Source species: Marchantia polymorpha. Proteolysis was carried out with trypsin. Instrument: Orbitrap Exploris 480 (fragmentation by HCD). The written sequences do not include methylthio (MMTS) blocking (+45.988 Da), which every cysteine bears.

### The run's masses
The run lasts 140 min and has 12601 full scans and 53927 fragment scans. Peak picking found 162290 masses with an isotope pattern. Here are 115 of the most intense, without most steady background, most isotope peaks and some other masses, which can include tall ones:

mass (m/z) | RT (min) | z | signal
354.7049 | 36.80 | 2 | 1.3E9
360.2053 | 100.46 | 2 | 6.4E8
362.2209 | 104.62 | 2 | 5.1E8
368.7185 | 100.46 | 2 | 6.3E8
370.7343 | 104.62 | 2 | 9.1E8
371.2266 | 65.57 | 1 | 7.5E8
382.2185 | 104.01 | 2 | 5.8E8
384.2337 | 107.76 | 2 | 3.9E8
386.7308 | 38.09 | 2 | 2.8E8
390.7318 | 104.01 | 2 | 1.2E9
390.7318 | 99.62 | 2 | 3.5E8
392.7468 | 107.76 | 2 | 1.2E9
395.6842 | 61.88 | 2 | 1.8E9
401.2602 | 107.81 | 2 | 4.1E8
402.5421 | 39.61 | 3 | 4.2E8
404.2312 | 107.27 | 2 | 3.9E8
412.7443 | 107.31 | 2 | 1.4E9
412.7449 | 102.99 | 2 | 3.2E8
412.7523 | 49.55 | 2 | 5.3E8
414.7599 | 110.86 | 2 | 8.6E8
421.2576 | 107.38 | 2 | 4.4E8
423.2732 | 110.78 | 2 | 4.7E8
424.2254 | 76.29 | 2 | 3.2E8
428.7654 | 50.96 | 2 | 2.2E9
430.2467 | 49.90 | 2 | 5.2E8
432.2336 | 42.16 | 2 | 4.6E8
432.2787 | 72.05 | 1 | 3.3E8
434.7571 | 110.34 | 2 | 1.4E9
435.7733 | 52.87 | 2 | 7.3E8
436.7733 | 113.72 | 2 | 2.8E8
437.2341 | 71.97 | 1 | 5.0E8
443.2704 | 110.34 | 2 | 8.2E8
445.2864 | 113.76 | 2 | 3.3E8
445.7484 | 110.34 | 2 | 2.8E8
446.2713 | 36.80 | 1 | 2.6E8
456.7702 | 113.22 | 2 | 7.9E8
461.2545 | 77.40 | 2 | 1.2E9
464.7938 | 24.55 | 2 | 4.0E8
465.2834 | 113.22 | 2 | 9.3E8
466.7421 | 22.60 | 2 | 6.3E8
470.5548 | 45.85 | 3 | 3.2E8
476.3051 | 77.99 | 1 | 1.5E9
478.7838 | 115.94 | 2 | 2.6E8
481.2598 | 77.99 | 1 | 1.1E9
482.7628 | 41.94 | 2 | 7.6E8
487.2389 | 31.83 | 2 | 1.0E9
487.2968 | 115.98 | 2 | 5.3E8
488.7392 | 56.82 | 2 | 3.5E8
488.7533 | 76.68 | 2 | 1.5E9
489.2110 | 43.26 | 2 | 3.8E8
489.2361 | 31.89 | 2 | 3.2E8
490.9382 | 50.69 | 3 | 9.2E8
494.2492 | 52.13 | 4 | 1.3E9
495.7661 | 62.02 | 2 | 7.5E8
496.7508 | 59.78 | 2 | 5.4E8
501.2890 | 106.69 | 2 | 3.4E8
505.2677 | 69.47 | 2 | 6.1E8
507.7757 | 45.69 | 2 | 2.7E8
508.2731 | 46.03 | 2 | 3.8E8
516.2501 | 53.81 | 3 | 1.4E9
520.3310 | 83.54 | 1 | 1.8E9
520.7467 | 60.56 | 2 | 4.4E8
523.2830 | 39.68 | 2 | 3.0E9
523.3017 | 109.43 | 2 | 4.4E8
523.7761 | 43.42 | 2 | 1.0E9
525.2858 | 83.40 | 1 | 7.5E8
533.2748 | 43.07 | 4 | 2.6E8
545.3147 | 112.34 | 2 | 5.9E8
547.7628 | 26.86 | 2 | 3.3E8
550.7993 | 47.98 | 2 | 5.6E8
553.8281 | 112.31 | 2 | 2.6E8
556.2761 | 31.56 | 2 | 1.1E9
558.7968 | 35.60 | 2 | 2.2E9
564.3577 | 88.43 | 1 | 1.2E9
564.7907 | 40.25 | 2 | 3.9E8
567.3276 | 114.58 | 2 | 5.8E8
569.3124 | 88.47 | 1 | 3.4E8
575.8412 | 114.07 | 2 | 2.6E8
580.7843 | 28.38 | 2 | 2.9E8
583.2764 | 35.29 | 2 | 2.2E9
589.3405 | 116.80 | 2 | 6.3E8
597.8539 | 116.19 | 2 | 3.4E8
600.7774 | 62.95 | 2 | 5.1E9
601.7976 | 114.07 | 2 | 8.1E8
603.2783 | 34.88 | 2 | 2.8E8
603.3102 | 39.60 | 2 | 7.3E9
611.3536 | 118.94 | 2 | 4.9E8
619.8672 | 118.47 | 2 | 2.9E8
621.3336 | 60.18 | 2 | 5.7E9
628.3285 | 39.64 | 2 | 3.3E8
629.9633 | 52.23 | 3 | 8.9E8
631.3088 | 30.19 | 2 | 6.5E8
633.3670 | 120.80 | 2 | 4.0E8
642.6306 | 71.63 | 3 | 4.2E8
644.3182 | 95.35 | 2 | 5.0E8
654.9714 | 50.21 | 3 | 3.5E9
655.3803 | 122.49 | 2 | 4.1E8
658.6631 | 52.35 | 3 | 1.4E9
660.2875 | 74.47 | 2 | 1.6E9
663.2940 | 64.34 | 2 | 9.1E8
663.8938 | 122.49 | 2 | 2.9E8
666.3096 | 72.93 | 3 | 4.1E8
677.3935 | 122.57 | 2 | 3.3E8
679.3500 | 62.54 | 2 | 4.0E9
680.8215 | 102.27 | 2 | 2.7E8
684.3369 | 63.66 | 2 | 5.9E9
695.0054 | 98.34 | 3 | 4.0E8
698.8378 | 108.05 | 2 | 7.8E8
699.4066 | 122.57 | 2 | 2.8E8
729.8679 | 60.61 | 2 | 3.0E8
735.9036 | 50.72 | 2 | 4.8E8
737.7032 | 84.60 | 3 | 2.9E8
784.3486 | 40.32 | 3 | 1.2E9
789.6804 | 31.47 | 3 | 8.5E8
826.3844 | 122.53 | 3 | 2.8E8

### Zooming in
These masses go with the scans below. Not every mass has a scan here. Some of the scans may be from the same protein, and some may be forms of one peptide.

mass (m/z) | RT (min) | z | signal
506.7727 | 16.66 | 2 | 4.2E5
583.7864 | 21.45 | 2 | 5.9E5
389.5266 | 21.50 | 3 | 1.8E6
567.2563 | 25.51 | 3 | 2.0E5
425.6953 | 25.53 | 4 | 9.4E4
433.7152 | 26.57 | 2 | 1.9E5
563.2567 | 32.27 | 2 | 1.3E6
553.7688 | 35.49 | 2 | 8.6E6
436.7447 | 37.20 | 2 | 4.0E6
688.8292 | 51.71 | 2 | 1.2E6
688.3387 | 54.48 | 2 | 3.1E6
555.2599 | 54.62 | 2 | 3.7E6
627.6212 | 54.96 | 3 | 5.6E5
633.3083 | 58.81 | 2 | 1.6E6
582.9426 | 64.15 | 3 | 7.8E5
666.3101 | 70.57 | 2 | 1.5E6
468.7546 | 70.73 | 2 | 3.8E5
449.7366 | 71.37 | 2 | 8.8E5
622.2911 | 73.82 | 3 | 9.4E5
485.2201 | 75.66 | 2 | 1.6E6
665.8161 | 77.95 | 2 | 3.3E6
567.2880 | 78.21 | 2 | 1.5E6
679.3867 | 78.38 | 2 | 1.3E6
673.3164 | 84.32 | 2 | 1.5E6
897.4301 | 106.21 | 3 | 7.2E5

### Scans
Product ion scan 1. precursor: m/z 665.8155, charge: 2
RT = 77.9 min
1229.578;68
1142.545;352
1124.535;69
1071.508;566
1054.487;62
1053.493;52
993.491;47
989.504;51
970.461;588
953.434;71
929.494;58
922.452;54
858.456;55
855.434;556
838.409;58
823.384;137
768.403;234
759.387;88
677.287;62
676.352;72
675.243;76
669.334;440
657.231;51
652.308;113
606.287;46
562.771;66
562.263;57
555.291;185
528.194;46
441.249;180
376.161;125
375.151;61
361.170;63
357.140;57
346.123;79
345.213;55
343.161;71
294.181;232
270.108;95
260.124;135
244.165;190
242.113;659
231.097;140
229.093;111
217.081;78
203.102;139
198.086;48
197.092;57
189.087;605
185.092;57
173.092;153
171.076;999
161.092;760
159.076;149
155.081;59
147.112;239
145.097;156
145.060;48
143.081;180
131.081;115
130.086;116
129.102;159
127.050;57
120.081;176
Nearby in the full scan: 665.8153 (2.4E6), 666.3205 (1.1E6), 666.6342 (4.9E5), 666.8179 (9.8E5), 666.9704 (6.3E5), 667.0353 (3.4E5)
ID: TSATDSVNNFFK
Assignment confidence: 0.99
From: Rhodanese domain-containing protein (AXG93_4295s1340, A0A176WAV0)
Explained peaks: {"y1": 147.112, "y2": 294.181, "y3": 441.249, "y4": 555.291, "y5": 669.334, "y6": 768.403, "y7": 855.434, "y8": 970.461, "y9": 1071.508, "y10": 1142.545, "y11": 1229.578, "b2": 189.087, "b3": 260.124, "b4": 361.170, "y1-H2O": 129.102, "y1-NH3": 130.086, "y5-NH3": 652.308, "y7-NH3": 838.409, "y8-NH3": 953.434, "y9-H2O": 1053.493, "y9-NH3": 1054.487, "y10-H2O": 1124.535, "y10-H2O(2+)": 562.771, "y11-H2O(2+)": 606.287, "b2-H2O": 171.076, "b3-H2O": 242.113, "b4-H2O": 343.161, "a2": 161.092, "internal SA-CO": 131.081, "internal AT-CO": 145.097, "internal AT-H2O": 155.081, "internal SA": 159.076, "internal AT": 173.092, "internal TD": 217.081, "internal NN": 229.093, "internal SATD": 375.151, "internal NNF": 376.161, "imm(F)": 120.081}
Apparently also in the isolation window: TEDAEEVTEAVM(+15.99)ETTTPK (3+), giving b2 231.097, y2 244.165, y3 345.213, b3 346.123, b6 675.243, y6 676.352, y7 823.384, y8 922.452, y9 993.491

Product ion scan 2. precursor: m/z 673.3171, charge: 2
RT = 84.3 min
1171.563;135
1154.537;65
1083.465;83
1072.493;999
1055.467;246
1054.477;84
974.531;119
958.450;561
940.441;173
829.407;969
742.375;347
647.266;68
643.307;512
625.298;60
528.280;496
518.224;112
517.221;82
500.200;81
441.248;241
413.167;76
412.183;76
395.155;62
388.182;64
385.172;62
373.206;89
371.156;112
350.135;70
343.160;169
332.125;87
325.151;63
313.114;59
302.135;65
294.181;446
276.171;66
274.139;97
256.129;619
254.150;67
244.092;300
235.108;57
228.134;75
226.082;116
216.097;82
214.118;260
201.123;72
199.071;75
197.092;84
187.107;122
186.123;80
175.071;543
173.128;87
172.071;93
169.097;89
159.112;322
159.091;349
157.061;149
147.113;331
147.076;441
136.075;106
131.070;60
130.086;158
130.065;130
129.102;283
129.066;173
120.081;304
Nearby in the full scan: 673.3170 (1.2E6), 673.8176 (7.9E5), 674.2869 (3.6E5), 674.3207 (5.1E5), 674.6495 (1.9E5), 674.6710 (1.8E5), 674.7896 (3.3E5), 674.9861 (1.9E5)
ID: SSVNESVDSFFK
Assignment confidence: 0.99
From: Rhodanese domain-containing protein (AXG93_4295s1340, A0A176WAV0)
Explained peaks: {"y1": 147.113, "y2": 294.181, "y3": 441.248, "y4": 528.280, "y5": 643.307, "y6": 742.375, "y7": 829.407, "y8": 958.450, "y9": 1072.493, "y10": 1171.563, "b2": 175.071, "b3": 274.139, "b4": 388.182, "b5": 517.221, "y1-H2O": 129.102, "y1-NH3": 130.086, "y2-H2O": 276.171, "y5-H2O": 625.298, "y8-H2O": 940.441, "y9-H2O": 1054.477, "y9-NH3": 1055.467, "y10-NH3": 1154.537, "b2-H2O": 157.061, "b3-H2O": 256.129, "b4-NH3": 371.156, "b5-NH3": 500.200, "a2": 147.076, "internal SV-CO": 159.112, "internal SV-H2O": 169.097, "internal VN-CO": 186.123, "internal SV": 187.107, "internal VN": 214.118, "internal NE-CO": 216.097, "internal NE-H2O": 226.082, "internal SF": 235.108, "internal NE": 244.092, "internal SVD": 302.135, "internal VNE-H2O": 325.151, "internal DSF-H2O": 332.125, "internal VNE": 343.160, "internal DSF": 350.135, "imm(F)": 120.081}

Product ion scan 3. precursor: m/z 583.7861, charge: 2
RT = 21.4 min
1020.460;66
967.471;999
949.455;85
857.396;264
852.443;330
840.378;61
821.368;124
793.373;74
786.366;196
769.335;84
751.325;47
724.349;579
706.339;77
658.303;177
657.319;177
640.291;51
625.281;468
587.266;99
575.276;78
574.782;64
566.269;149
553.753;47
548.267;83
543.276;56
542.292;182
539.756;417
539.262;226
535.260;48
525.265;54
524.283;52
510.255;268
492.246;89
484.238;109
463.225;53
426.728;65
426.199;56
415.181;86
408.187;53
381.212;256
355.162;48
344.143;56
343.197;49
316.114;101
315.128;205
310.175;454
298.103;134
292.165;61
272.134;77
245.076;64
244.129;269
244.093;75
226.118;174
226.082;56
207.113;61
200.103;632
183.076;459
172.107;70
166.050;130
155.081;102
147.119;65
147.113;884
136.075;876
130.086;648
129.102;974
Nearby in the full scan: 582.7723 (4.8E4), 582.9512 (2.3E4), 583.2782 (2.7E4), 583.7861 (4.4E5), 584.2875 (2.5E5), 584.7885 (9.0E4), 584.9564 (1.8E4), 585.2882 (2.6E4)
ID: AQDKVDEAYK
Assignment confidence: 0.99
From: Alpha-1,4 glucan phosphorylase (AXG93_4145s1050, A0A176WM91)
Explained peaks: {"y1": 147.113, "y2": 310.175, "y3": 381.212, "y4": 510.255, "y5": 625.281, "y6": 724.349, "y7": 852.443, "y7(2+)": 426.728, "y8": 967.471, "y8(2+)": 484.238, "y9(2+)": 548.267, "b2": 200.103, "b3": 315.128, "b5": 542.292, "b6": 657.319, "b7": 786.366, "b8": 857.396, "b9": 1020.460, "y1-H2O": 129.102, "y1-NH3": 130.086, "y2-H2O": 292.165, "y4-H2O": 492.246, "y6-H2O": 706.339, "y8-H2O": 949.455, "y9-H2O(2+)": 539.262, "y9-NH3(2+)": 539.756, "b2-NH3": 183.076, "b3-NH3": 298.103, "b4-NH3": 426.199, "b5-H2O": 524.283, "b5-NH3": 525.265, "b6-NH3": 640.291, "b7-NH3": 769.335, "b8-NH3": 840.378, "a2": 172.107, "prec-H2O(2+)": 574.782, "prec-NH3(2+)": 575.276, "internal QD": 244.093, "internal DK": 244.129, "internal DE": 245.076, "internal DEA": 316.114, "internal DKV": 343.197, "internal VDE": 344.143, "internal VDEA": 415.181, "imm(Y)": 136.075}

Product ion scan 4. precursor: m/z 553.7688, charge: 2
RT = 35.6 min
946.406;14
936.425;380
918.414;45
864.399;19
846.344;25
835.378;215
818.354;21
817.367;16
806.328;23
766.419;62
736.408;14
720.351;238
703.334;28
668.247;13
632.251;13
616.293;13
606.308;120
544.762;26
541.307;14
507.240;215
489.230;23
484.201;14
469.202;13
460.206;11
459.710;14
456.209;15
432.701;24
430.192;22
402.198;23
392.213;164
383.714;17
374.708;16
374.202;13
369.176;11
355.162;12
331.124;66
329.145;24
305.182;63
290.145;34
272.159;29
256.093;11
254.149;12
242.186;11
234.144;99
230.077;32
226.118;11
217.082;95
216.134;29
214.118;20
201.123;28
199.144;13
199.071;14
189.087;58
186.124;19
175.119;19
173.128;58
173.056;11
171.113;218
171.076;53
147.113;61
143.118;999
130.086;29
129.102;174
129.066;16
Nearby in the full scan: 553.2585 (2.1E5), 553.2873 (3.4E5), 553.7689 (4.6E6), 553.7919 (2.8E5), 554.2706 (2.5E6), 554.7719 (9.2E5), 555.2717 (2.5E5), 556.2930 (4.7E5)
ID: GITDNVDSASK
Assignment confidence: 0.99
From: Rhodanese domain-containing protein (AXG93_4295s1340, A0A176WAV0)
Explained peaks: {"y1": 147.113, "y2": 234.144, "y3": 305.182, "y4": 392.213, "y5": 507.240, "y6": 606.308, "y7": 720.351, "y8": 835.378, "y9": 936.425, "b2": 171.113, "b3": 272.159, "y1-H2O": 129.102, "y1-NH3": 130.086, "y2-H2O": 216.134, "y4-H2O": 374.202, "y5-H2O": 489.230, "y8-H2O": 817.367, "y8-NH3": 818.354, "y9-H2O": 918.414, "y9-H2O(2+)": 459.710, "y9-NH3(2+)": 460.206, "b3-H2O": 254.149, "b4-H2O": 369.176, "b5-NH3": 484.201, "a2": 143.118, "prec-H2O(2+)": 544.762, "internal NV-CO": 186.124, "internal TD-CO": 189.087, "internal TD-H2O": 199.071, "internal NV": 214.118, "internal TD": 217.082, "internal DN": 230.077, "internal DNV": 329.145, "internal TDN": 331.124, "internal TDNV": 430.192}

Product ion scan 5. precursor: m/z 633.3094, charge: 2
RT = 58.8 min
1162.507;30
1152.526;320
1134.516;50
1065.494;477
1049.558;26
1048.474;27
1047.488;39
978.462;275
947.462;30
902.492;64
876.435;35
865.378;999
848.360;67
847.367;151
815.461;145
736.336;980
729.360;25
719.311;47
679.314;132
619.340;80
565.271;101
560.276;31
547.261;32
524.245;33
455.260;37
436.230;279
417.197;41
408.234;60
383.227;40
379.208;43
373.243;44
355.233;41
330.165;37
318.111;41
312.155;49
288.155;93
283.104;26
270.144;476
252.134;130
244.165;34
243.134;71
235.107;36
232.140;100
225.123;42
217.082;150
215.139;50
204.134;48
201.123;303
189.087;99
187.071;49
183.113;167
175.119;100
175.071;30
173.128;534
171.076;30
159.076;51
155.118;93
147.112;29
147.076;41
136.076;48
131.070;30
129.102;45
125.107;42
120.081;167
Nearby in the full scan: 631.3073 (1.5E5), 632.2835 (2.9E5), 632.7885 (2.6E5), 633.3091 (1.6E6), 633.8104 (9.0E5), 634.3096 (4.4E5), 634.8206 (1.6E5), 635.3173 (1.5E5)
ID: LSSLEGNEGFGR
Assignment confidence: 0.99
From: Alpha-1,4 glucan phosphorylase (AXG93_4145s1050, A0A176WM91)
Explained peaks: {"y1": 175.119, "y2": 232.140, "y3": 379.208, "y4": 436.230, "y5": 565.271, "y6": 679.314, "y7": 736.336, "y8": 865.378, "y9": 978.462, "y10": 1065.494, "y11": 1152.526, "b2": 201.123, "b3": 288.155, "y5-H2O": 547.261, "y7-NH3": 719.311, "y8-H2O": 847.367, "y10-H2O": 1047.488, "y10-NH3": 1048.474, "y10-H2O(2+)": 524.245, "y11-H2O": 1134.516, "b2-H2O": 183.113, "b3-H2O": 270.144, "b4-H2O": 383.227, "a2": 173.128, "internal SS-CO": 147.076, "internal EG-CO": 159.076, "internal SS": 175.071, "internal EG": 187.071, "internal LE-CO": 215.139, "internal LE-H2O": 225.123, "internal LE": 243.134, "internal SLE-H2O": 312.155, "internal SLE": 330.165, "internal SSLE": 417.197, "imm(F)": 120.081}

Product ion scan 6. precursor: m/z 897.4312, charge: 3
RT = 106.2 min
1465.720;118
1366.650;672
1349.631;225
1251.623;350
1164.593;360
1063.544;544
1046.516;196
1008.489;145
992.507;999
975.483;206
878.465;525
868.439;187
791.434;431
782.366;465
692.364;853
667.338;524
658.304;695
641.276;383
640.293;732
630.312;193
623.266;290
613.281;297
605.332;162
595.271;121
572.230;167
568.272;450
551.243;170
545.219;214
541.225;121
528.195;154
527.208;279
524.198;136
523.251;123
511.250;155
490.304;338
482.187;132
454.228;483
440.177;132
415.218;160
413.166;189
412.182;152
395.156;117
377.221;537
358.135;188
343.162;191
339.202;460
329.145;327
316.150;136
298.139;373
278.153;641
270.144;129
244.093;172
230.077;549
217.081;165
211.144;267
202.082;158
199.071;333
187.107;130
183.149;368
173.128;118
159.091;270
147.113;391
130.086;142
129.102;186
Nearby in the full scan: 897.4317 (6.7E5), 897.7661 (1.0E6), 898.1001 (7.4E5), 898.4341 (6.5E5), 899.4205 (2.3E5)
ID: ESVDNLPIQDNVDSTANSVSDIVMK
Assignment confidence: 0.99
From: Rhodanese domain-containing protein (AXG93_4295s1340, A0A176WAV0)
Explained peaks: {"y1": 147.113, "y2": 278.153, "y3": 377.221, "y4": 490.304, "y5": 605.332, "y6": 692.364, "y7": 791.434, "y8": 878.465, "y9": 992.507, "y10": 1063.544, "y11": 1164.593, "y12": 1251.623, "y13": 1366.650, "y14": 1465.720, "b2": 217.081, "b3": 316.150, "b5": 545.219, "b6": 658.304, "b8": 868.439, "y1-H2O": 129.102, "y1-NH3": 130.086, "y9-NH3": 975.483, "y10-NH3": 1046.516, "y13-NH3": 1349.631, "y19-NH3(2+)": 1008.489, "b2-H2O": 199.071, "b3-H2O": 298.139, "b4-H2O": 413.166, "b5-H2O": 527.208, "b5-NH3": 528.195, "b6-H2O": 640.293, "b6-NH3": 641.276, "a6": 630.312, "internal LP-CO": 183.149, "internal SV": 187.107, "internal NS": 202.082, "internal LP": 211.144, "internal DN": 230.077, "internal QD": 244.093, "internal VDN": 329.145, "internal PIQ": 339.202, "internal DNL": 343.162, "internal QDN": 358.135, "internal VSDI": 415.218, "internal PIQD": 454.228, "internal PIQDN": 568.272, "internal PIQDNV": 667.338}

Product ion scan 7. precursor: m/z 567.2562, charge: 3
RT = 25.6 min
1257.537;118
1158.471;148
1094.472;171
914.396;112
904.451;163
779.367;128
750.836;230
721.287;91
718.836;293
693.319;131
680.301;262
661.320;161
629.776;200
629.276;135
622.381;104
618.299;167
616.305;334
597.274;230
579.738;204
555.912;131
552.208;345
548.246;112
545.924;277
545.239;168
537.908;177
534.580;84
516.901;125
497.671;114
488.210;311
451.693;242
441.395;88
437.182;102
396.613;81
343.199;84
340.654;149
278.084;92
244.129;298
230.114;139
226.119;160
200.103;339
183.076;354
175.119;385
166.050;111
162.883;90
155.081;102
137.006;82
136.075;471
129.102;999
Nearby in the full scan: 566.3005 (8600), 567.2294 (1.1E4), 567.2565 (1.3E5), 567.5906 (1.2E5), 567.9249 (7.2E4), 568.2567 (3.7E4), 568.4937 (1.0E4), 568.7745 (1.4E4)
Relative to scan 3, this peptide measures about 533.19 Da heavier. Shared peaks include that scan's b2. Moved by the same mass, divided by the ion's charge: scan 3's y1 to 680.301 (y5 here), y3 to 914.396 (y7 here), y5 to 1158.471 (y9 here), y6 to 1257.537 (y10 here), y7(2+) to 693.319 (y11(2+) here).
ID: AQDKVDEAYKDM(+15.99)DR
Assignment confidence: 0.99
From: Alpha-1,4 glucan phosphorylase (AXG93_4145s1050, A0A176WM91)
Explained peaks: {"y1": 175.119, "y3": 437.182, "y4": 552.208, "y5": 680.301, "y5(2+)": 340.654, "y7": 914.396, "y9": 1158.471, "y9(2+)": 579.738, "y10": 1257.537, "y10(2+)": 629.276, "y11(2+)": 693.319, "y12(2+)": 750.836, "b2": 200.103, "y4-CH4SO": 488.210, "y5-CH4SO": 616.305, "y6-CH4SO": 779.367, "y9-CH4SO": 1094.472, "y10-CH4SO(2+)": 597.274, "y11-CH4SO(2+)": 661.320, "y12-CH4SO(2+)": 718.836, "b2-NH3": 183.076, "prec-CH4SO(3+)": 545.924, "internal DKV": 343.199, "imm(Y)": 136.075, "y10(2+) 13C": 629.776}

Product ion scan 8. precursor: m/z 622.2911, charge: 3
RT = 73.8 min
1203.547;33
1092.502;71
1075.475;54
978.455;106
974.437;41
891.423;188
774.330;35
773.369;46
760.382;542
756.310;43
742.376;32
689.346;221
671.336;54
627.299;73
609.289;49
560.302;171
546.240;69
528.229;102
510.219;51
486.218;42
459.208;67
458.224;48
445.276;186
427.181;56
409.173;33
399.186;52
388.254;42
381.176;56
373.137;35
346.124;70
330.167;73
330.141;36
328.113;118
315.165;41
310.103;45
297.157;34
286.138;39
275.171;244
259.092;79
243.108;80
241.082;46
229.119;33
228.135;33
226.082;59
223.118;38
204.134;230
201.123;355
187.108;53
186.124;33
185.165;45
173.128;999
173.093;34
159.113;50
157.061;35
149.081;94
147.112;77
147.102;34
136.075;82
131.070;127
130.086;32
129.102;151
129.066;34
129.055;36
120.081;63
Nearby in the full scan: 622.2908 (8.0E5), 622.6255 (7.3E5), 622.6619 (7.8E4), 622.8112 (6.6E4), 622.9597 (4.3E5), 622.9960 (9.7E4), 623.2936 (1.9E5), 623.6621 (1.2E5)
ID: TVEESVQNSMAEDGLAGK
Assignment confidence: 0.99
From: Rhodanese domain-containing protein (AXG93_4295s1340, A0A176WAV0)
Explained peaks: {"y1": 147.112, "y2": 204.134, "y3": 275.171, "y4": 388.254, "y5": 445.276, "y6": 560.302, "y7": 689.346, "y8": 760.382, "y9": 891.423, "y10": 978.455, "y11": 1092.502, "b2": 201.123, "b3": 330.167, "b4": 459.208, "b5": 546.240, "b7": 773.369, "b9": 974.437, "y1-H2O": 129.102, "y1-NH3": 130.086, "y2-H2O": 186.124, "y2-NH3": 187.108, "y7-H2O": 671.336, "y8-H2O": 742.376, "y11-NH3": 1075.475, "b5-H2O": 528.229, "b6-H2O": 627.299, "a2": 173.128, "internal AG": 129.066, "internal VQ": 228.135, "internal VE": 229.119, "internal EE-H2O": 241.082, "internal QN": 243.108, "internal EE": 259.092, "internal DGL": 286.138, "internal SVQ-H2O": 297.157, "internal SVQ": 315.165, "internal EES-H2O": 328.113, "internal QNS": 330.141, "internal EES": 346.124, "internal AEDG": 373.137}

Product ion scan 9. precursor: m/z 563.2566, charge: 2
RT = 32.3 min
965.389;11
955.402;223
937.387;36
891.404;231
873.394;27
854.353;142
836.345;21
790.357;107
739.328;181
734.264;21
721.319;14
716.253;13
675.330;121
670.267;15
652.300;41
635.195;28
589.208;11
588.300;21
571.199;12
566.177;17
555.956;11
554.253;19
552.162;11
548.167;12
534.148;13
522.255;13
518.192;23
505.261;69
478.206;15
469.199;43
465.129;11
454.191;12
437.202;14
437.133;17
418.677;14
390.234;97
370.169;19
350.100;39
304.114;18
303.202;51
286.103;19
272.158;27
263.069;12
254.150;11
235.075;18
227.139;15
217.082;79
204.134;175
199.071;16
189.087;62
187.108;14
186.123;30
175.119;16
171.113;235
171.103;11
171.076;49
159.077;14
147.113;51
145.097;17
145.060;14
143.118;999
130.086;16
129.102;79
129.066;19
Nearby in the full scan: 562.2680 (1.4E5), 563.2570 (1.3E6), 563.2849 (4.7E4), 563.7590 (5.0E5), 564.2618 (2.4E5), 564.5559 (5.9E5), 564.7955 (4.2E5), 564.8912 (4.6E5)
ID: GITDSM(+15.99)DSVGK
Assignment confidence: 0.99
From: Rhodanese domain-containing protein (AXG93_4295s1340, A0A176WAV0)
Explained peaks: {"y1": 147.113, "y2": 204.134, "y3": 303.202, "y4": 390.234, "y5": 505.261, "y6": 652.300, "y7": 739.328, "y7(2+)": 370.169, "y8": 854.353, "y9": 955.402, "y9(2+)": 478.206, "b2": 171.113, "b3": 272.158, "y1-H2O": 129.102, "y1-NH3": 130.086, "y2-H2O": 186.123, "y2-NH3": 187.108, "y6-CH4SO": 588.300, "y7-CH4SO": 675.330, "y7-H2O": 721.319, "y8-CH4SO": 790.357, "y8-H2O": 836.345, "y8-H2O(2+)": 418.677, "y9-CH4SO": 891.404, "y9-H2O": 937.387, "y9-H2O(2+)": 469.199, "b3-H2O": 254.150, "a2": 143.118, "prec-H2O(2+)": 554.253, "internal TD-CO": 189.087, "internal TD-H2O": 199.071, "internal TD": 217.082, "internal SM(+15.99)": 235.075, "internal M(+15.99)D": 263.069, "internal TDS-H2O": 286.103, "internal TDS": 304.114, "internal DSM(+15.99)": 350.100, "internal SM(+15.99)DS": 437.133, "internal DSM(+15.99)D": 465.129}

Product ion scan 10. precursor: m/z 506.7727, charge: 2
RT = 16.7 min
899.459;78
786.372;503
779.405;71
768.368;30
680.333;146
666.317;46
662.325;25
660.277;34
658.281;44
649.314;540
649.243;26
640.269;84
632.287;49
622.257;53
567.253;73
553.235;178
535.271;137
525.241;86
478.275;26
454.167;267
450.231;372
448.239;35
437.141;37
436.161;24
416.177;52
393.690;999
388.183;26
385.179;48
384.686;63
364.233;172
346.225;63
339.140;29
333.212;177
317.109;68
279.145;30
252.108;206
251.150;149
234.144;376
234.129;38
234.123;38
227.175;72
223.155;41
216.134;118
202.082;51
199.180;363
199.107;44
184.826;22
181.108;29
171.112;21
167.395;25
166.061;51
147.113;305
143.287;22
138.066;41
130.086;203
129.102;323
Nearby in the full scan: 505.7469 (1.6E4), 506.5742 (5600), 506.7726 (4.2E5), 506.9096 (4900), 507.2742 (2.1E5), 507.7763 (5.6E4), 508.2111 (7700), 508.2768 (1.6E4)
ID: ILHNSDVSK
Assignment confidence: 0.99
From: Alpha-1,4 glucan phosphorylase (AXG93_4145s1050, A0A176WM91)
Explained peaks: {"y1": 147.113, "y2": 234.144, "y3": 333.212, "y4": 448.239, "y5": 535.271, "y6": 649.314, "y7": 786.372, "y7(2+)": 393.690, "y8": 899.459, "y8(2+)": 450.231, "b2": 227.175, "b3": 364.233, "b4": 478.275, "b6": 680.333, "b7": 779.405, "y1-H2O": 129.102, "y1-NH3": 130.086, "y2-H2O": 216.134, "y6-NH3": 632.287, "y7-H2O": 768.368, "y7-H2O(2+)": 384.686, "y7-NH3(2+)": 385.179, "b3-H2O": 346.225, "b6-H2O": 662.325, "a2": 199.180, "internal NS": 202.082, "internal LH-CO": 223.155, "internal LH": 251.150, "internal HN": 252.108, "internal NSD": 317.109, "internal HNS": 339.140, "internal NSDV": 416.177, "internal HNSD": 454.167}

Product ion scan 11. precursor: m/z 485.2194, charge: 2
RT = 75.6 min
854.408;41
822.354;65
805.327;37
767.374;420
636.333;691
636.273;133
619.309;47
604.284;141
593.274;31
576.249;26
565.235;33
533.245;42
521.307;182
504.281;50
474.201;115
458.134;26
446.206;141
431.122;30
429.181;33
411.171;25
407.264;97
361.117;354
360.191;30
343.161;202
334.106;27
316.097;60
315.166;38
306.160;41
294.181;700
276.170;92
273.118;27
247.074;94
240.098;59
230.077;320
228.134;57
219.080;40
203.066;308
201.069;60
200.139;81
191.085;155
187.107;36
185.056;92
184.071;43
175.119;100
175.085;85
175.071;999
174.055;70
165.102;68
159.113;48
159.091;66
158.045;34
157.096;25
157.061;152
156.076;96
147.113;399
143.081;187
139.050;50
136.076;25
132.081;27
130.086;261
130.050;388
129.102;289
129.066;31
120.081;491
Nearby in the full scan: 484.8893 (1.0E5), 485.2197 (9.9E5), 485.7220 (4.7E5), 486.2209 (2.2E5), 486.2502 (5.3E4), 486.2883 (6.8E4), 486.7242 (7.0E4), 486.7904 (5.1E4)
ID: DSMDNIFK
Assignment confidence: 0.99
From: Rhodanese domain-containing protein (AXG93_4295s1340, A0A176WAV0)
Explained peaks: {"y1": 147.113, "y2": 294.181, "y3": 407.264, "y4": 521.307, "y5": 636.333, "y6": 767.374, "y7": 854.408, "b2": 203.066, "b3": 334.106, "y1-H2O": 129.102, "y1-NH3": 130.086, "y2-H2O": 276.170, "y4-NH3": 504.281, "y5-NH3": 619.309, "b2-H2O": 185.056, "b3-H2O": 316.097, "b4-H2O": 431.122, "a2": 175.071, "internal SM-CO": 191.085, "internal NI-CO": 200.139, "internal SM-H2O": 201.069, "internal SM": 219.080, "internal NI": 228.134, "internal DN": 230.077, "internal MD": 247.074, "internal DNI": 343.161, "internal MDN": 361.117, "internal MDNI": 474.201, "imm(F)": 120.081}

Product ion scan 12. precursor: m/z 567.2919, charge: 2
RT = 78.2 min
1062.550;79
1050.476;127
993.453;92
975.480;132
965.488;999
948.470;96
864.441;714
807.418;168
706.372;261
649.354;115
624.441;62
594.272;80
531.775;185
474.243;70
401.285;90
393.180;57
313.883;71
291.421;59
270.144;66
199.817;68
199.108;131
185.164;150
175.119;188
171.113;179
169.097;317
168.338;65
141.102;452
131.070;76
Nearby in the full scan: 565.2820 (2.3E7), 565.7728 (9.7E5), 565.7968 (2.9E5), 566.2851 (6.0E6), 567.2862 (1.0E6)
ID: APTGTGCVLLR
Assignment confidence: 0.99
From: Large ribosomal subunit protein uL15/eL18 domain-containing protein (AXG93_2782s1060, A0A176WTB9)
Explained peaks: {"y1": 175.119, "y3": 401.285, "y5": 649.354, "y6": 706.372, "y7": 807.418, "y8": 864.441, "y9": 965.488, "y10": 1062.550, "y10(2+)": 531.775, "b2": 169.097, "b3": 270.144, "y9-NH3": 948.470, "y9-H2O(2+)": 474.243, "a2": 141.102, "internal PT-CO": 171.113, "internal PT": 199.108}

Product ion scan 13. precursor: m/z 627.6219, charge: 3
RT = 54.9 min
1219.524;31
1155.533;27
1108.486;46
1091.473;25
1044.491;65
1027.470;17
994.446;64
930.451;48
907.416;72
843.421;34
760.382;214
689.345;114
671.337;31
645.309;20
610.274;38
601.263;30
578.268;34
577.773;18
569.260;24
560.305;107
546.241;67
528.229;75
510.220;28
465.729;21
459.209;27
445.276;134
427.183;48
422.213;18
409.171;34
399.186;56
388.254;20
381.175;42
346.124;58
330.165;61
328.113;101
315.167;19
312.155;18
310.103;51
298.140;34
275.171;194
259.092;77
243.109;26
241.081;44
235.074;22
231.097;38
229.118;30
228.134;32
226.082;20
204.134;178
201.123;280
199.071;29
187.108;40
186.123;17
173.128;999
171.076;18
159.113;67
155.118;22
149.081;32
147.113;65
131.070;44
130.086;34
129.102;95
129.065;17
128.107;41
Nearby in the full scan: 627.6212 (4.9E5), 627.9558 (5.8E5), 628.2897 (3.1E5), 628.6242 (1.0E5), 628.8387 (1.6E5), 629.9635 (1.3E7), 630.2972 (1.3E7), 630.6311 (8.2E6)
Compared with scan 8, this peptide measures about 15.99 Da heavier. Shared peaks include scan 8's y1, y2, y3, y4, y5, y6, y7 and y8. Moved by the same mass: scan 8's y9 to 907.416, y10 to 994.446, y11 to 1108.486.
ID: TVEESVQNSM(+15.99)AEDGLAGK
Assignment confidence: 0.99
From: Rhodanese domain-containing protein (AXG93_4295s1340, A0A176WAV0)
Explained peaks: {"y1": 147.113, "y2": 204.134, "y3": 275.171, "y4": 388.254, "y5": 445.276, "y6": 560.305, "y7": 689.345, "y8": 760.382, "y9": 907.416, "y10": 994.446, "y11": 1108.486, "b2": 201.123, "b3": 330.165, "b4": 459.209, "b5": 546.241, "b6": 645.309, "y1-H2O": 129.102, "y1-NH3": 130.086, "y2-H2O": 186.123, "y2-NH3": 187.108, "y7-H2O": 671.337, "y9-CH4SO": 843.421, "y10-CH4SO": 930.451, "y11-CH4SO": 1044.491, "y11-NH3": 1091.473, "y12-NH3": 1219.524, "b3-H2O": 312.155, "b5-H2O": 528.229, "a2": 173.128, "internal AG": 129.065, "internal VQ": 228.134, "internal VE": 229.118, "internal EE-CO": 231.097, "internal SM(+15.99)": 235.074, "internal EE-H2O": 241.081, "internal QN": 243.109, "internal EE": 259.092, "internal SVQ": 315.167, "internal EES-H2O": 328.113, "internal EES": 346.124}

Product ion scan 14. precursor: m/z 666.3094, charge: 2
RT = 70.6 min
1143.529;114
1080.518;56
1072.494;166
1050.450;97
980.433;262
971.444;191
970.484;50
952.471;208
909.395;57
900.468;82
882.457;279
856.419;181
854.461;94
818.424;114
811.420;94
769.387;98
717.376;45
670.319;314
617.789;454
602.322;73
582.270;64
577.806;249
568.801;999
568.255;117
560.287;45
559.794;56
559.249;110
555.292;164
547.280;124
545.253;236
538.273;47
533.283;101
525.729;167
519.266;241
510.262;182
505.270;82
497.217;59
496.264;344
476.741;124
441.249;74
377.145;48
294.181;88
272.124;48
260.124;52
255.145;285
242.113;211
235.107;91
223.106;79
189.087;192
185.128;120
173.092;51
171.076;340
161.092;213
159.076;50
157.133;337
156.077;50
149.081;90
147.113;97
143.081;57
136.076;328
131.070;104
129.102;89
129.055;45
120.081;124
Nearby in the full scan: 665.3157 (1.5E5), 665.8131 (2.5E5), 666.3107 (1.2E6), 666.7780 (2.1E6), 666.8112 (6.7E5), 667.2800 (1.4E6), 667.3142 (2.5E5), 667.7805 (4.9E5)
Against scan 1, the neutral mass is about 0.99 Da heavier. Recurring here: that scan's b2, b3, y1, y2, y3 and y4. Moved by the same mass: that scan's y5 to 670.319, y6 to 769.387, y7 to 856.419, y8 to 971.444, y9 to 1072.494.
ID: TSATDSVN(+0.98)NFFK
Assignment confidence: 0.95
From: Rhodanese domain-containing protein (AXG93_4295s1340, A0A176WAV0)
Explained peaks: {"y1": 147.113, "y2": 294.181, "y3": 441.249, "y4": 555.292, "y5": 670.319, "y6": 769.387, "y7": 856.419, "y8": 971.444, "y9": 1072.494, "y10": 1143.529, "b2": 189.087, "b3": 260.124, "y1-H2O": 129.102, "b2-H2O": 171.076, "b3-H2O": 242.113, "a2": 161.092, "internal N(+0.98)NF": 377.145, "imm(F)": 120.081}

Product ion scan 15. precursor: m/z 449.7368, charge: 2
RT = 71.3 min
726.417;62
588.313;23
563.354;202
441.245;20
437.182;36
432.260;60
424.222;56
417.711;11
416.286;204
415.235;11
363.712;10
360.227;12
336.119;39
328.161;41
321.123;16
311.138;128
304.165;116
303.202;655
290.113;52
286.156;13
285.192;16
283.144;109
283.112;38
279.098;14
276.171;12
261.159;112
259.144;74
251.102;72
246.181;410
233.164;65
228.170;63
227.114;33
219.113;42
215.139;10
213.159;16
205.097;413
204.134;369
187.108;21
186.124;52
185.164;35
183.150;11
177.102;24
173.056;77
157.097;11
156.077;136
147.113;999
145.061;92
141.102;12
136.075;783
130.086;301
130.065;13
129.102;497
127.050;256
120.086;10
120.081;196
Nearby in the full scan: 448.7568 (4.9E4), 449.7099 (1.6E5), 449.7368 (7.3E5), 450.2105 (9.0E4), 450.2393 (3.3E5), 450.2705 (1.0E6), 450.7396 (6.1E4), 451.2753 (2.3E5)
ID: GDYFLVGK
Assignment confidence: 0.99
From: Alpha-1,4 glucan phosphorylase (AXG93_4145s1050, A0A176WM91)
Explained peaks: {"y1": 147.113, "y2": 204.134, "y3": 303.202, "y4": 416.286, "y5": 563.354, "y6": 726.417, "y6(2+)": 363.712, "b2": 173.056, "b3": 336.119, "y1-H2O": 129.102, "y1-NH3": 130.086, "y2-H2O": 186.124, "y2-NH3": 187.108, "y3-H2O": 285.192, "a2": 145.061, "internal VG": 157.097, "internal LV-CO": 185.164, "internal LV": 213.159, "internal FL-CO": 233.164, "internal DY-CO": 251.102, "internal FL": 261.159, "internal DY": 279.098, "internal YF-CO": 283.144, "internal YF": 311.138, "internal FLV": 360.227, "internal YFL": 424.222, "imm(F)": 120.081, "imm(Y)": 136.075}

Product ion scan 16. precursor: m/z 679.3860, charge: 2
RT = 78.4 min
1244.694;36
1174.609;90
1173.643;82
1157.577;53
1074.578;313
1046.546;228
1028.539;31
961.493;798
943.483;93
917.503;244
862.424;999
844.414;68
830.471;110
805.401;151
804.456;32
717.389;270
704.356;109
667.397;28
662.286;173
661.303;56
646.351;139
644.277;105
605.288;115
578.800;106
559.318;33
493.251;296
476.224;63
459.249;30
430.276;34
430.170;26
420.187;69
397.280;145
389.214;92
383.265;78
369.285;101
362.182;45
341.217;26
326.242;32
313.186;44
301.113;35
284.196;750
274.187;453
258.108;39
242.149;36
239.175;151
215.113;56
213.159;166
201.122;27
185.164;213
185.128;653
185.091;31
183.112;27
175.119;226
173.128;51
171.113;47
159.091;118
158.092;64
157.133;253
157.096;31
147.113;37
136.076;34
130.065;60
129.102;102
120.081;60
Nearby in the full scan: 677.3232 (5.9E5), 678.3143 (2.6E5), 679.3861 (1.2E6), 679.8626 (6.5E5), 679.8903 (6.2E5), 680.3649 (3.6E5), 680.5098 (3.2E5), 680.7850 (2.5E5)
ID: IAVIVGTVTDDVR
Assignment confidence: 0.99
From: Large ribosomal subunit protein uL15/eL18 domain-containing protein (AXG93_2782s1060, A0A176WTB9)
Explained peaks: {"y1": 175.119, "y2": 274.187, "y3": 389.214, "y5": 605.288, "y6": 704.356, "y7": 805.401, "y8": 862.424, "y9": 961.493, "y10": 1074.578, "y11": 1173.643, "y12": 1244.694, "b2": 185.128, "b3": 284.196, "b4": 397.280, "y1-NH3": 158.092, "y8-H2O": 844.414, "y9-H2O": 943.483, "a2": 157.133, "a4": 369.285, "internal VG-CO": 129.102, "internal VG": 157.096, "internal AV": 171.113, "internal TV-CO": 173.128, "internal TV-H2O": 183.112, "internal VI-CO": 185.164, "internal TV": 201.122, "internal VI": 213.159, "internal AVIV": 383.265}
Apparently also in the isolation window: ALQESLASELAAR (2+), giving b3 313.186, y4 430.276, y5 559.318, y6 646.351, y7 717.389, y8 830.471, y9 917.503, y10 1046.546, y11 1174.609

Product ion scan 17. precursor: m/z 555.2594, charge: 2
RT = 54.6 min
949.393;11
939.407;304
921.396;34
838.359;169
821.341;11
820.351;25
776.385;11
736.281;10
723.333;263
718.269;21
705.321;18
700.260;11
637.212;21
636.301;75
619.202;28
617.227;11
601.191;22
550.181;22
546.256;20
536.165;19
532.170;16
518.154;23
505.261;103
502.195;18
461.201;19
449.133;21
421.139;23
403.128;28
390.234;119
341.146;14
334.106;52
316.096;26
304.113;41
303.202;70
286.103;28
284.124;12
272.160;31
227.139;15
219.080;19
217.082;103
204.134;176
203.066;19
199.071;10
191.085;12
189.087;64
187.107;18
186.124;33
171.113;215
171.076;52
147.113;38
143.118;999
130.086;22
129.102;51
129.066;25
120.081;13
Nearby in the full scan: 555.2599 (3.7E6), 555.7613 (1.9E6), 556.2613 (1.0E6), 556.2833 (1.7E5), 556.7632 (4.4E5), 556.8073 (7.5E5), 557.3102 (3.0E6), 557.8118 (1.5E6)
Compared with scan 9, this peptide measures about 15.99 Da lighter. Shared peaks include scan 9's b2, b3, y1, y2, y3, y4 and y5. Moved by the same mass: that scan's y6 to 636.301, y7 to 723.333, y8 to 838.359, y9 to 939.407.
ID: GITDSMDSVGK
Assignment confidence: 0.99
From: Rhodanese domain-containing protein (AXG93_4295s1340, A0A176WAV0)
Explained peaks: {"y1": 147.113, "y2": 204.134, "y3": 303.202, "y4": 390.234, "y5": 505.261, "y6": 636.301, "y7": 723.333, "y8": 838.359, "y9": 939.407, "b2": 171.113, "b3": 272.160, "y1-H2O": 129.102, "y1-NH3": 130.086, "y2-H2O": 186.124, "y2-NH3": 187.107, "y7-H2O": 705.321, "y8-H2O": 820.351, "y9-H2O": 921.396, "y9-H2O(2+)": 461.201, "a2": 143.118, "prec-H2O(2+)": 546.256, "internal TD-CO": 189.087, "internal SM-CO": 191.085, "internal TD-H2O": 199.071, "internal DS": 203.066, "internal TD": 217.082, "internal SM": 219.080, "internal TDS-H2O": 286.103, "internal TDS": 304.113, "internal DSM-H2O": 316.096, "internal DSM": 334.106, "internal SMDS": 421.139, "internal DSMD": 449.133}

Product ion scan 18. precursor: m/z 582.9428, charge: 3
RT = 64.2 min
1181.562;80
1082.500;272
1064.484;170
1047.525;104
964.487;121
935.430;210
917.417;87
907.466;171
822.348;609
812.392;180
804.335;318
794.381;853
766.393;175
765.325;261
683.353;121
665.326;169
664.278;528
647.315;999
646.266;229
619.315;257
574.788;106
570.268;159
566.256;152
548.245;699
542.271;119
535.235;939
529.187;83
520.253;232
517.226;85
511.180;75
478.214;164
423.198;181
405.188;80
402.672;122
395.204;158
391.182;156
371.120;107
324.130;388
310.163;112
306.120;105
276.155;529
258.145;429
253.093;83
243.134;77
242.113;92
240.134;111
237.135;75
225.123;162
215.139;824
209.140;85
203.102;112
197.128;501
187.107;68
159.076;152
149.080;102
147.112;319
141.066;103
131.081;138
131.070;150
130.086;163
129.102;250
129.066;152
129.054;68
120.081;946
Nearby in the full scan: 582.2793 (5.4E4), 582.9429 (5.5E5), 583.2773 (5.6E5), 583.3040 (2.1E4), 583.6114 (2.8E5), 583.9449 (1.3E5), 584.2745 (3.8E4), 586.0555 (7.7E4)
ID: EIADHVFLGTEGSDEK
Assignment confidence: 0.99
From: Uncharacterized protein (AXG93_2550s1300, A0A176VN93)
Explained peaks: {"y1": 147.112, "y2": 276.155, "y3": 391.182, "y4": 478.214, "y5": 535.235, "y6": 664.278, "y7": 765.325, "y8": 822.348, "y9": 935.430, "y10": 1082.500, "y11": 1181.562, "b2": 243.134, "b5": 566.256, "b6": 665.326, "b7": 812.392, "b10(2+)": 542.271, "y1-H2O": 129.102, "y1-NH3": 130.086, "y2-H2O": 258.145, "y5-H2O": 517.226, "y6-H2O": 646.266, "y6-NH3(2+)": 324.130, "y8-H2O": 804.335, "y8-H2O(2+)": 402.672, "y9-H2O": 917.417, "y10-H2O": 1064.484, "b2-H2O": 225.123, "b5-H2O": 548.245, "b6-H2O": 647.315, "b7-H2O": 794.381, "b8-H2O": 907.466, "b9-H2O": 964.487, "a2": 215.139, "internal GT-CO": 131.081, "internal GT-H2O": 141.066, "internal GT": 159.076, "internal HV-CO": 209.140, "internal HV": 237.135, "internal DH": 253.093, "internal ADHV": 423.198, "imm(F)": 120.081}

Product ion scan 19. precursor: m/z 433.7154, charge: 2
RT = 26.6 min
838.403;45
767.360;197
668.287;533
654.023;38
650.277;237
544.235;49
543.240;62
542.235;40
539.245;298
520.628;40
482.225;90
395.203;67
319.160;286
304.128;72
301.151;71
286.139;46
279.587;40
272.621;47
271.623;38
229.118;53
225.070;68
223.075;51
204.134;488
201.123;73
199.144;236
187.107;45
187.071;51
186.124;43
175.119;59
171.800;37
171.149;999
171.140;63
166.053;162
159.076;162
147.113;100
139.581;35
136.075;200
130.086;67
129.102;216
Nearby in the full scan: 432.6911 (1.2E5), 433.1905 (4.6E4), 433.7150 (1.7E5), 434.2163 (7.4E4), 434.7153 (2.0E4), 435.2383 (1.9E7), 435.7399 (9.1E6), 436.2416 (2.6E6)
ID: VVEGYDGK
Assignment confidence: 0.99
From: Alpha-1,4 glucan phosphorylase (AXG93_4145s1050, A0A176WM91)
Explained peaks: {"y1": 147.113, "y2": 204.134, "y3": 319.160, "y4": 482.225, "y5": 539.245, "y6": 668.287, "y7": 767.360, "b2": 199.144, "y1-H2O": 129.102, "y1-NH3": 130.086, "y2-H2O": 186.124, "y2-NH3": 187.107, "y3-H2O": 301.151, "y6-H2O": 650.277, "a2": 171.149, "internal EG-CO": 159.076, "internal EG": 187.071, "internal VE-CO": 201.123, "internal VE": 229.118, "internal VEG": 286.139, "imm(Y)": 136.075}

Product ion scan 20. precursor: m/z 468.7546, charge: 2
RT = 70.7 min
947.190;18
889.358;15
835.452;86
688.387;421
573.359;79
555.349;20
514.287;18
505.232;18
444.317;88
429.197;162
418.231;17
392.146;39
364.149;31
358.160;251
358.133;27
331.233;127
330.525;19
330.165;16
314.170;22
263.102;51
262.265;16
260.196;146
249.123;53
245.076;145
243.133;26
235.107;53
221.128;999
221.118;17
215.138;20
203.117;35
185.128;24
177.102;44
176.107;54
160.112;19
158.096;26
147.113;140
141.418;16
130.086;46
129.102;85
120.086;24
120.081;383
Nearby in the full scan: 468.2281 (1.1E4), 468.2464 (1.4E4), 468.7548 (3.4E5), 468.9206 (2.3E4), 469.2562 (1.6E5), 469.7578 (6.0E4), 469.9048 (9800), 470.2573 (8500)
ID: TFDELALK
Assignment confidence: 0.99
From: Large ribosomal subunit protein uL15/eL18 domain-containing protein (AXG93_2782s1060, A0A176WTB9)
Explained peaks: {"y1": 147.113, "y2": 260.196, "y3": 331.233, "y4": 444.317, "y5": 573.359, "y6": 688.387, "y7": 835.452, "y7(2+)": 418.231, "b2": 249.123, "b3": 364.149, "y1-H2O": 129.102, "y1-NH3": 130.086, "y5-H2O": 555.349, "a2": 221.128, "internal LA": 185.128, "internal EL-CO": 215.138, "internal FD-CO": 235.107, "internal EL": 243.133, "internal DE": 245.076, "internal FD": 263.102, "internal ELA": 314.170, "internal DEL": 358.160, "internal FDE": 392.146, "internal DELA": 429.197, "imm(F)": 120.081}

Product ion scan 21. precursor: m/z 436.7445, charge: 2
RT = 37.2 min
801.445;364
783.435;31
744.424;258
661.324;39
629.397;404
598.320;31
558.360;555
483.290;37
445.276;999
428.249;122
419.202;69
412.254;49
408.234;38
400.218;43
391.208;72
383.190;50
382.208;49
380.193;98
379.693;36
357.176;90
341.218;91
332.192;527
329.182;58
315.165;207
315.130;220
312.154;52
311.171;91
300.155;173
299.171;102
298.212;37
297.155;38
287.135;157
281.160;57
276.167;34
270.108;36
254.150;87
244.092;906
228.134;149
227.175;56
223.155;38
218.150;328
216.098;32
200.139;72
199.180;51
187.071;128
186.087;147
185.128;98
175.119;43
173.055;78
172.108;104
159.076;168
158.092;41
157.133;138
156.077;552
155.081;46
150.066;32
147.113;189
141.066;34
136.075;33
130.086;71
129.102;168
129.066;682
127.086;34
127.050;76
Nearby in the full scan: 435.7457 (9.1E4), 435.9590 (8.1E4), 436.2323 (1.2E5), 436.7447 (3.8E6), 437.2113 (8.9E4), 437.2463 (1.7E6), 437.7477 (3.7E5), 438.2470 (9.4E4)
ID: AGDAILNAK
Assignment confidence: 0.99
From: Rhodanese domain-containing protein (AXG93_4295s1340, A0A176WAV0)
Explained peaks: {"y1": 147.113, "y2": 218.150, "y3": 332.192, "y4": 445.276, "y5": 558.360, "y6": 629.397, "y7": 744.424, "y8": 801.445, "b2": 129.066, "b3": 244.092, "b4": 315.130, "y1-H2O": 129.102, "y1-NH3": 130.086, "y2-H2O": 200.139, "y3-NH3": 315.165, "y4-NH3": 428.249, "y8-H2O": 783.435, "a3": 216.098, "a4": 287.135, "internal AI-CO": 157.133, "internal NA-CO": 158.092, "internal DA-CO": 159.076, "internal GD": 173.055, "internal AI": 185.128, "internal NA": 186.087, "internal DA": 187.071, "internal IL-CO": 199.180, "internal IL": 227.175, "internal LN": 228.134, "internal AIL": 298.212, "internal LNA": 299.171, "internal DAI": 300.155, "internal ILN": 341.218, "internal GDAI": 357.176, "internal AILN": 412.254}

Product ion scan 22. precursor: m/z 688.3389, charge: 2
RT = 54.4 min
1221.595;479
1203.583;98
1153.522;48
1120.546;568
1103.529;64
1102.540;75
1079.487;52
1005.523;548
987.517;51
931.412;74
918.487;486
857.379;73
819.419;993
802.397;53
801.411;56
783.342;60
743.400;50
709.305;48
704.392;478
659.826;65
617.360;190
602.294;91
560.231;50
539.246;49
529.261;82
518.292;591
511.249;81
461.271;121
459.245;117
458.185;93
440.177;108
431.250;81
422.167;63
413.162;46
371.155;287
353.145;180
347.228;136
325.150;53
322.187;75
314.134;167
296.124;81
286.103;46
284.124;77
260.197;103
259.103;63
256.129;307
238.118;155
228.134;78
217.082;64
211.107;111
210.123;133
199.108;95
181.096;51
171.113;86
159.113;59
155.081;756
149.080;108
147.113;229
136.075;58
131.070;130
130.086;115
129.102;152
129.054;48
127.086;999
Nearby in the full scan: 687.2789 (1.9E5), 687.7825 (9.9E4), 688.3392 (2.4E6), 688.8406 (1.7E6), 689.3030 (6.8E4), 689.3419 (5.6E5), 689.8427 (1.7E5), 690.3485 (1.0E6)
ID: GPTDSVDSVGNSIK
Assignment confidence: 0.99
From: Rhodanese domain-containing protein (AXG93_4295s1340, A0A176WAV0)
Explained peaks: {"y1": 147.113, "y2": 260.197, "y3": 347.228, "y4": 461.271, "y5": 518.292, "y6": 617.360, "y7": 704.392, "y8": 819.419, "y9": 918.487, "y10": 1005.523, "y11": 1120.546, "y12": 1221.595, "y13(2+)": 659.826, "b2": 155.081, "b3": 256.129, "b4": 371.155, "b5": 458.185, "y1-H2O": 129.102, "y1-NH3": 130.086, "y8-H2O": 801.411, "y8-NH3": 802.397, "y10-H2O": 987.517, "y11-H2O": 1102.540, "y11-NH3": 1103.529, "y12-H2O": 1203.583, "y12-H2O(2+)": 602.294, "b3-H2O": 238.118, "b4-H2O": 353.145, "b5-H2O": 440.177, "b6-H2O": 539.246, "a2": 127.086, "a3": 228.134, "internal PT-CO": 171.113, "internal PT-H2O": 181.096, "internal PT": 199.108, "internal TD": 217.082, "internal GNS": 259.103, "internal PTD-H2O": 296.124, "internal PTD": 314.134}

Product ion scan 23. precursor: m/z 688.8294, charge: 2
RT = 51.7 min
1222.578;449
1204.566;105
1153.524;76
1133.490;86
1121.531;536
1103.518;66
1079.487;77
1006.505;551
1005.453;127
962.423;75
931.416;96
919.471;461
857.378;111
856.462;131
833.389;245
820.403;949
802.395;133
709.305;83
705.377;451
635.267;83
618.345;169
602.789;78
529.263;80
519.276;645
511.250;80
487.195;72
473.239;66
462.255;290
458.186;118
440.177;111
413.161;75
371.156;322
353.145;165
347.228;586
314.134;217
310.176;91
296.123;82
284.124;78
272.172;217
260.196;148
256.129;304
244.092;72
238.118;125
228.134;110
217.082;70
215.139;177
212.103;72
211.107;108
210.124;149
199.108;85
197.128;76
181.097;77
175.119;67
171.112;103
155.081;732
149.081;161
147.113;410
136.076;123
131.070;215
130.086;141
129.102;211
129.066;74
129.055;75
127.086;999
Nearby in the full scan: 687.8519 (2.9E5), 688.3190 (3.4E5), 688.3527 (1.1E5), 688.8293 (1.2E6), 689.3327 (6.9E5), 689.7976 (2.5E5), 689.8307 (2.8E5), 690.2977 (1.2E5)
Compared with scan 22, this peptide measures about 0.98 Da heavier. Shared peaks include that scan's b2, b3, b4, b5, y1, y2 and y3. Moved by the same mass: scan 22's y4 to 462.255, y5 to 519.276, y6 to 618.345, y7 to 705.377, y8 to 820.403.
ID: GPTDSVDSVGN(+0.98)SIK
Assignment confidence: 0.99
From: Rhodanese domain-containing protein (AXG93_4295s1340, A0A176WAV0)
Explained peaks: {"y1": 147.113, "y2": 260.196, "y3": 347.228, "y4": 462.255, "y5": 519.276, "y6": 618.345, "y7": 705.377, "y8": 820.403, "y9": 919.471, "y10": 1006.505, "y11": 1121.531, "y12": 1222.578, "b2": 155.081, "b3": 256.129, "b4": 371.156, "b5": 458.186, "y1-H2O": 129.102, "y1-NH3": 130.086, "y8-H2O": 802.395, "y11-H2O": 1103.518, "y12-H2O": 1204.566, "y12-H2O(2+)": 602.789, "b3-H2O": 238.118, "b4-H2O": 353.145, "b5-H2O": 440.177, "a2": 127.086, "a3": 228.134, "internal PT-CO": 171.112, "internal PT-H2O": 181.097, "internal PT": 199.108, "internal TD": 217.082, "internal PTD-H2O": 296.123, "internal PTD": 314.134}

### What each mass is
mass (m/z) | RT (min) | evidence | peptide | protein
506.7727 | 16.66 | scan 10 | ILHNSDVSK | Alpha-1,4 glucan phosphorylase (A0A176WM91)
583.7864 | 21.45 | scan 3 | AQDKVDEAYK | Alpha-1,4 glucan phosphorylase (A0A176WM91)
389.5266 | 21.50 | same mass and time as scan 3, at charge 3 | AQDKVDEAYK | Alpha-1,4 glucan phosphorylase (A0A176WM91)
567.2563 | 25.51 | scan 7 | AQDKVDEAYKDM(+15.99)DR | Alpha-1,4 glucan phosphorylase (A0A176WM91)
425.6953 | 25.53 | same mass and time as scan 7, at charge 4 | AQDKVDEAYKDM(+15.99)DR | Alpha-1,4 glucan phosphorylase (A0A176WM91)
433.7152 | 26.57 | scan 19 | VVEGYDGK | Alpha-1,4 glucan phosphorylase (A0A176WM91)
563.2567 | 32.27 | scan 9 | GITDSM(+15.99)DSVGK | Rhodanese domain-containing protein (A0A176WAV0)
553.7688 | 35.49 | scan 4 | GITDNVDSASK | Rhodanese domain-containing protein (A0A176WAV0)
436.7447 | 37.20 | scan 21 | AGDAILNAK | Rhodanese domain-containing protein (A0A176WAV0)
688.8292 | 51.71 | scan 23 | GPTDSVDSVGN(+0.98)SIK | Rhodanese domain-containing protein (A0A176WAV0)
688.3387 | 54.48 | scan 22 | GPTDSVDSVGNSIK | Rhodanese domain-containing protein (A0A176WAV0)
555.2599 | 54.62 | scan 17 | GITDSMDSVGK | Rhodanese domain-containing protein (A0A176WAV0)
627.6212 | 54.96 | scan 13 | TVEESVQNSM(+15.99)AEDGLAGK | Rhodanese domain-containing protein (A0A176WAV0)
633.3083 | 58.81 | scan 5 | LSSLEGNEGFGR | Alpha-1,4 glucan phosphorylase (A0A176WM91)
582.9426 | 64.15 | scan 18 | EIADHVFLGTEGSDEK | Uncharacterized protein (A0A176VN93)
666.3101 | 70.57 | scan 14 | TSATDSVN(+0.98)NFFK | Rhodanese domain-containing protein (A0A176WAV0)
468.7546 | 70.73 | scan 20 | TFDELALK | Large ribosomal subunit protein uL15/eL18 domain-containing protein (A0A176WTB9)
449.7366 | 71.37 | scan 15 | GDYFLVGK | Alpha-1,4 glucan phosphorylase (A0A176WM91)
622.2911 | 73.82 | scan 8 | TVEESVQNSMAEDGLAGK | Rhodanese domain-containing protein (A0A176WAV0)
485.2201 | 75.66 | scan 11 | DSMDNIFK | Rhodanese domain-containing protein (A0A176WAV0)
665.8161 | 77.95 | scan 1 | TSATDSVNNFFK | Rhodanese domain-containing protein (A0A176WAV0)
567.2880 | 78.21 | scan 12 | APTGTGCVLLR | Large ribosomal subunit protein uL15/eL18 domain-containing protein (A0A176WTB9)
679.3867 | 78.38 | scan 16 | IAVIVGTVTDDVR | Large ribosomal subunit protein uL15/eL18 domain-containing protein (A0A176WTB9)
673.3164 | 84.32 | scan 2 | SSVNESVDSFFK | Rhodanese domain-containing protein (A0A176WAV0)
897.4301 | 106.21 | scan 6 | ESVDNLPIQDNVDSTANSVSDIVMK | Rhodanese domain-containing protein (A0A176WAV0)

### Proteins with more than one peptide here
- Scans 1, 2, 4, 6, 8, 9, 11, 13, 14, 17, 21, 22 and 23: 9 peptides of Rhodanese domain-containing protein (AXG93_4295s1340, A0A176WAV0). These scans cover residues 204-212, 245-267, 331-356, 378-414 and 421-445 of its 1037 residues.
- Scans 3, 5, 7, 10, 15 and 19: 6 peptides of Alpha-1,4 glucan phosphorylase (AXG93_4145s1050, A0A176WM91). These scans cover residues 270-277, 498-506, 871-890 and 898-911 of its 948 residues.
- Scans 12, 16 and 20: 3 peptides of Large ribosomal subunit protein uL15/eL18 domain-containing protein (AXG93_2782s1060, A0A176WTB9). These scans cover residues 107-119 and 150-168 of its 216 residues.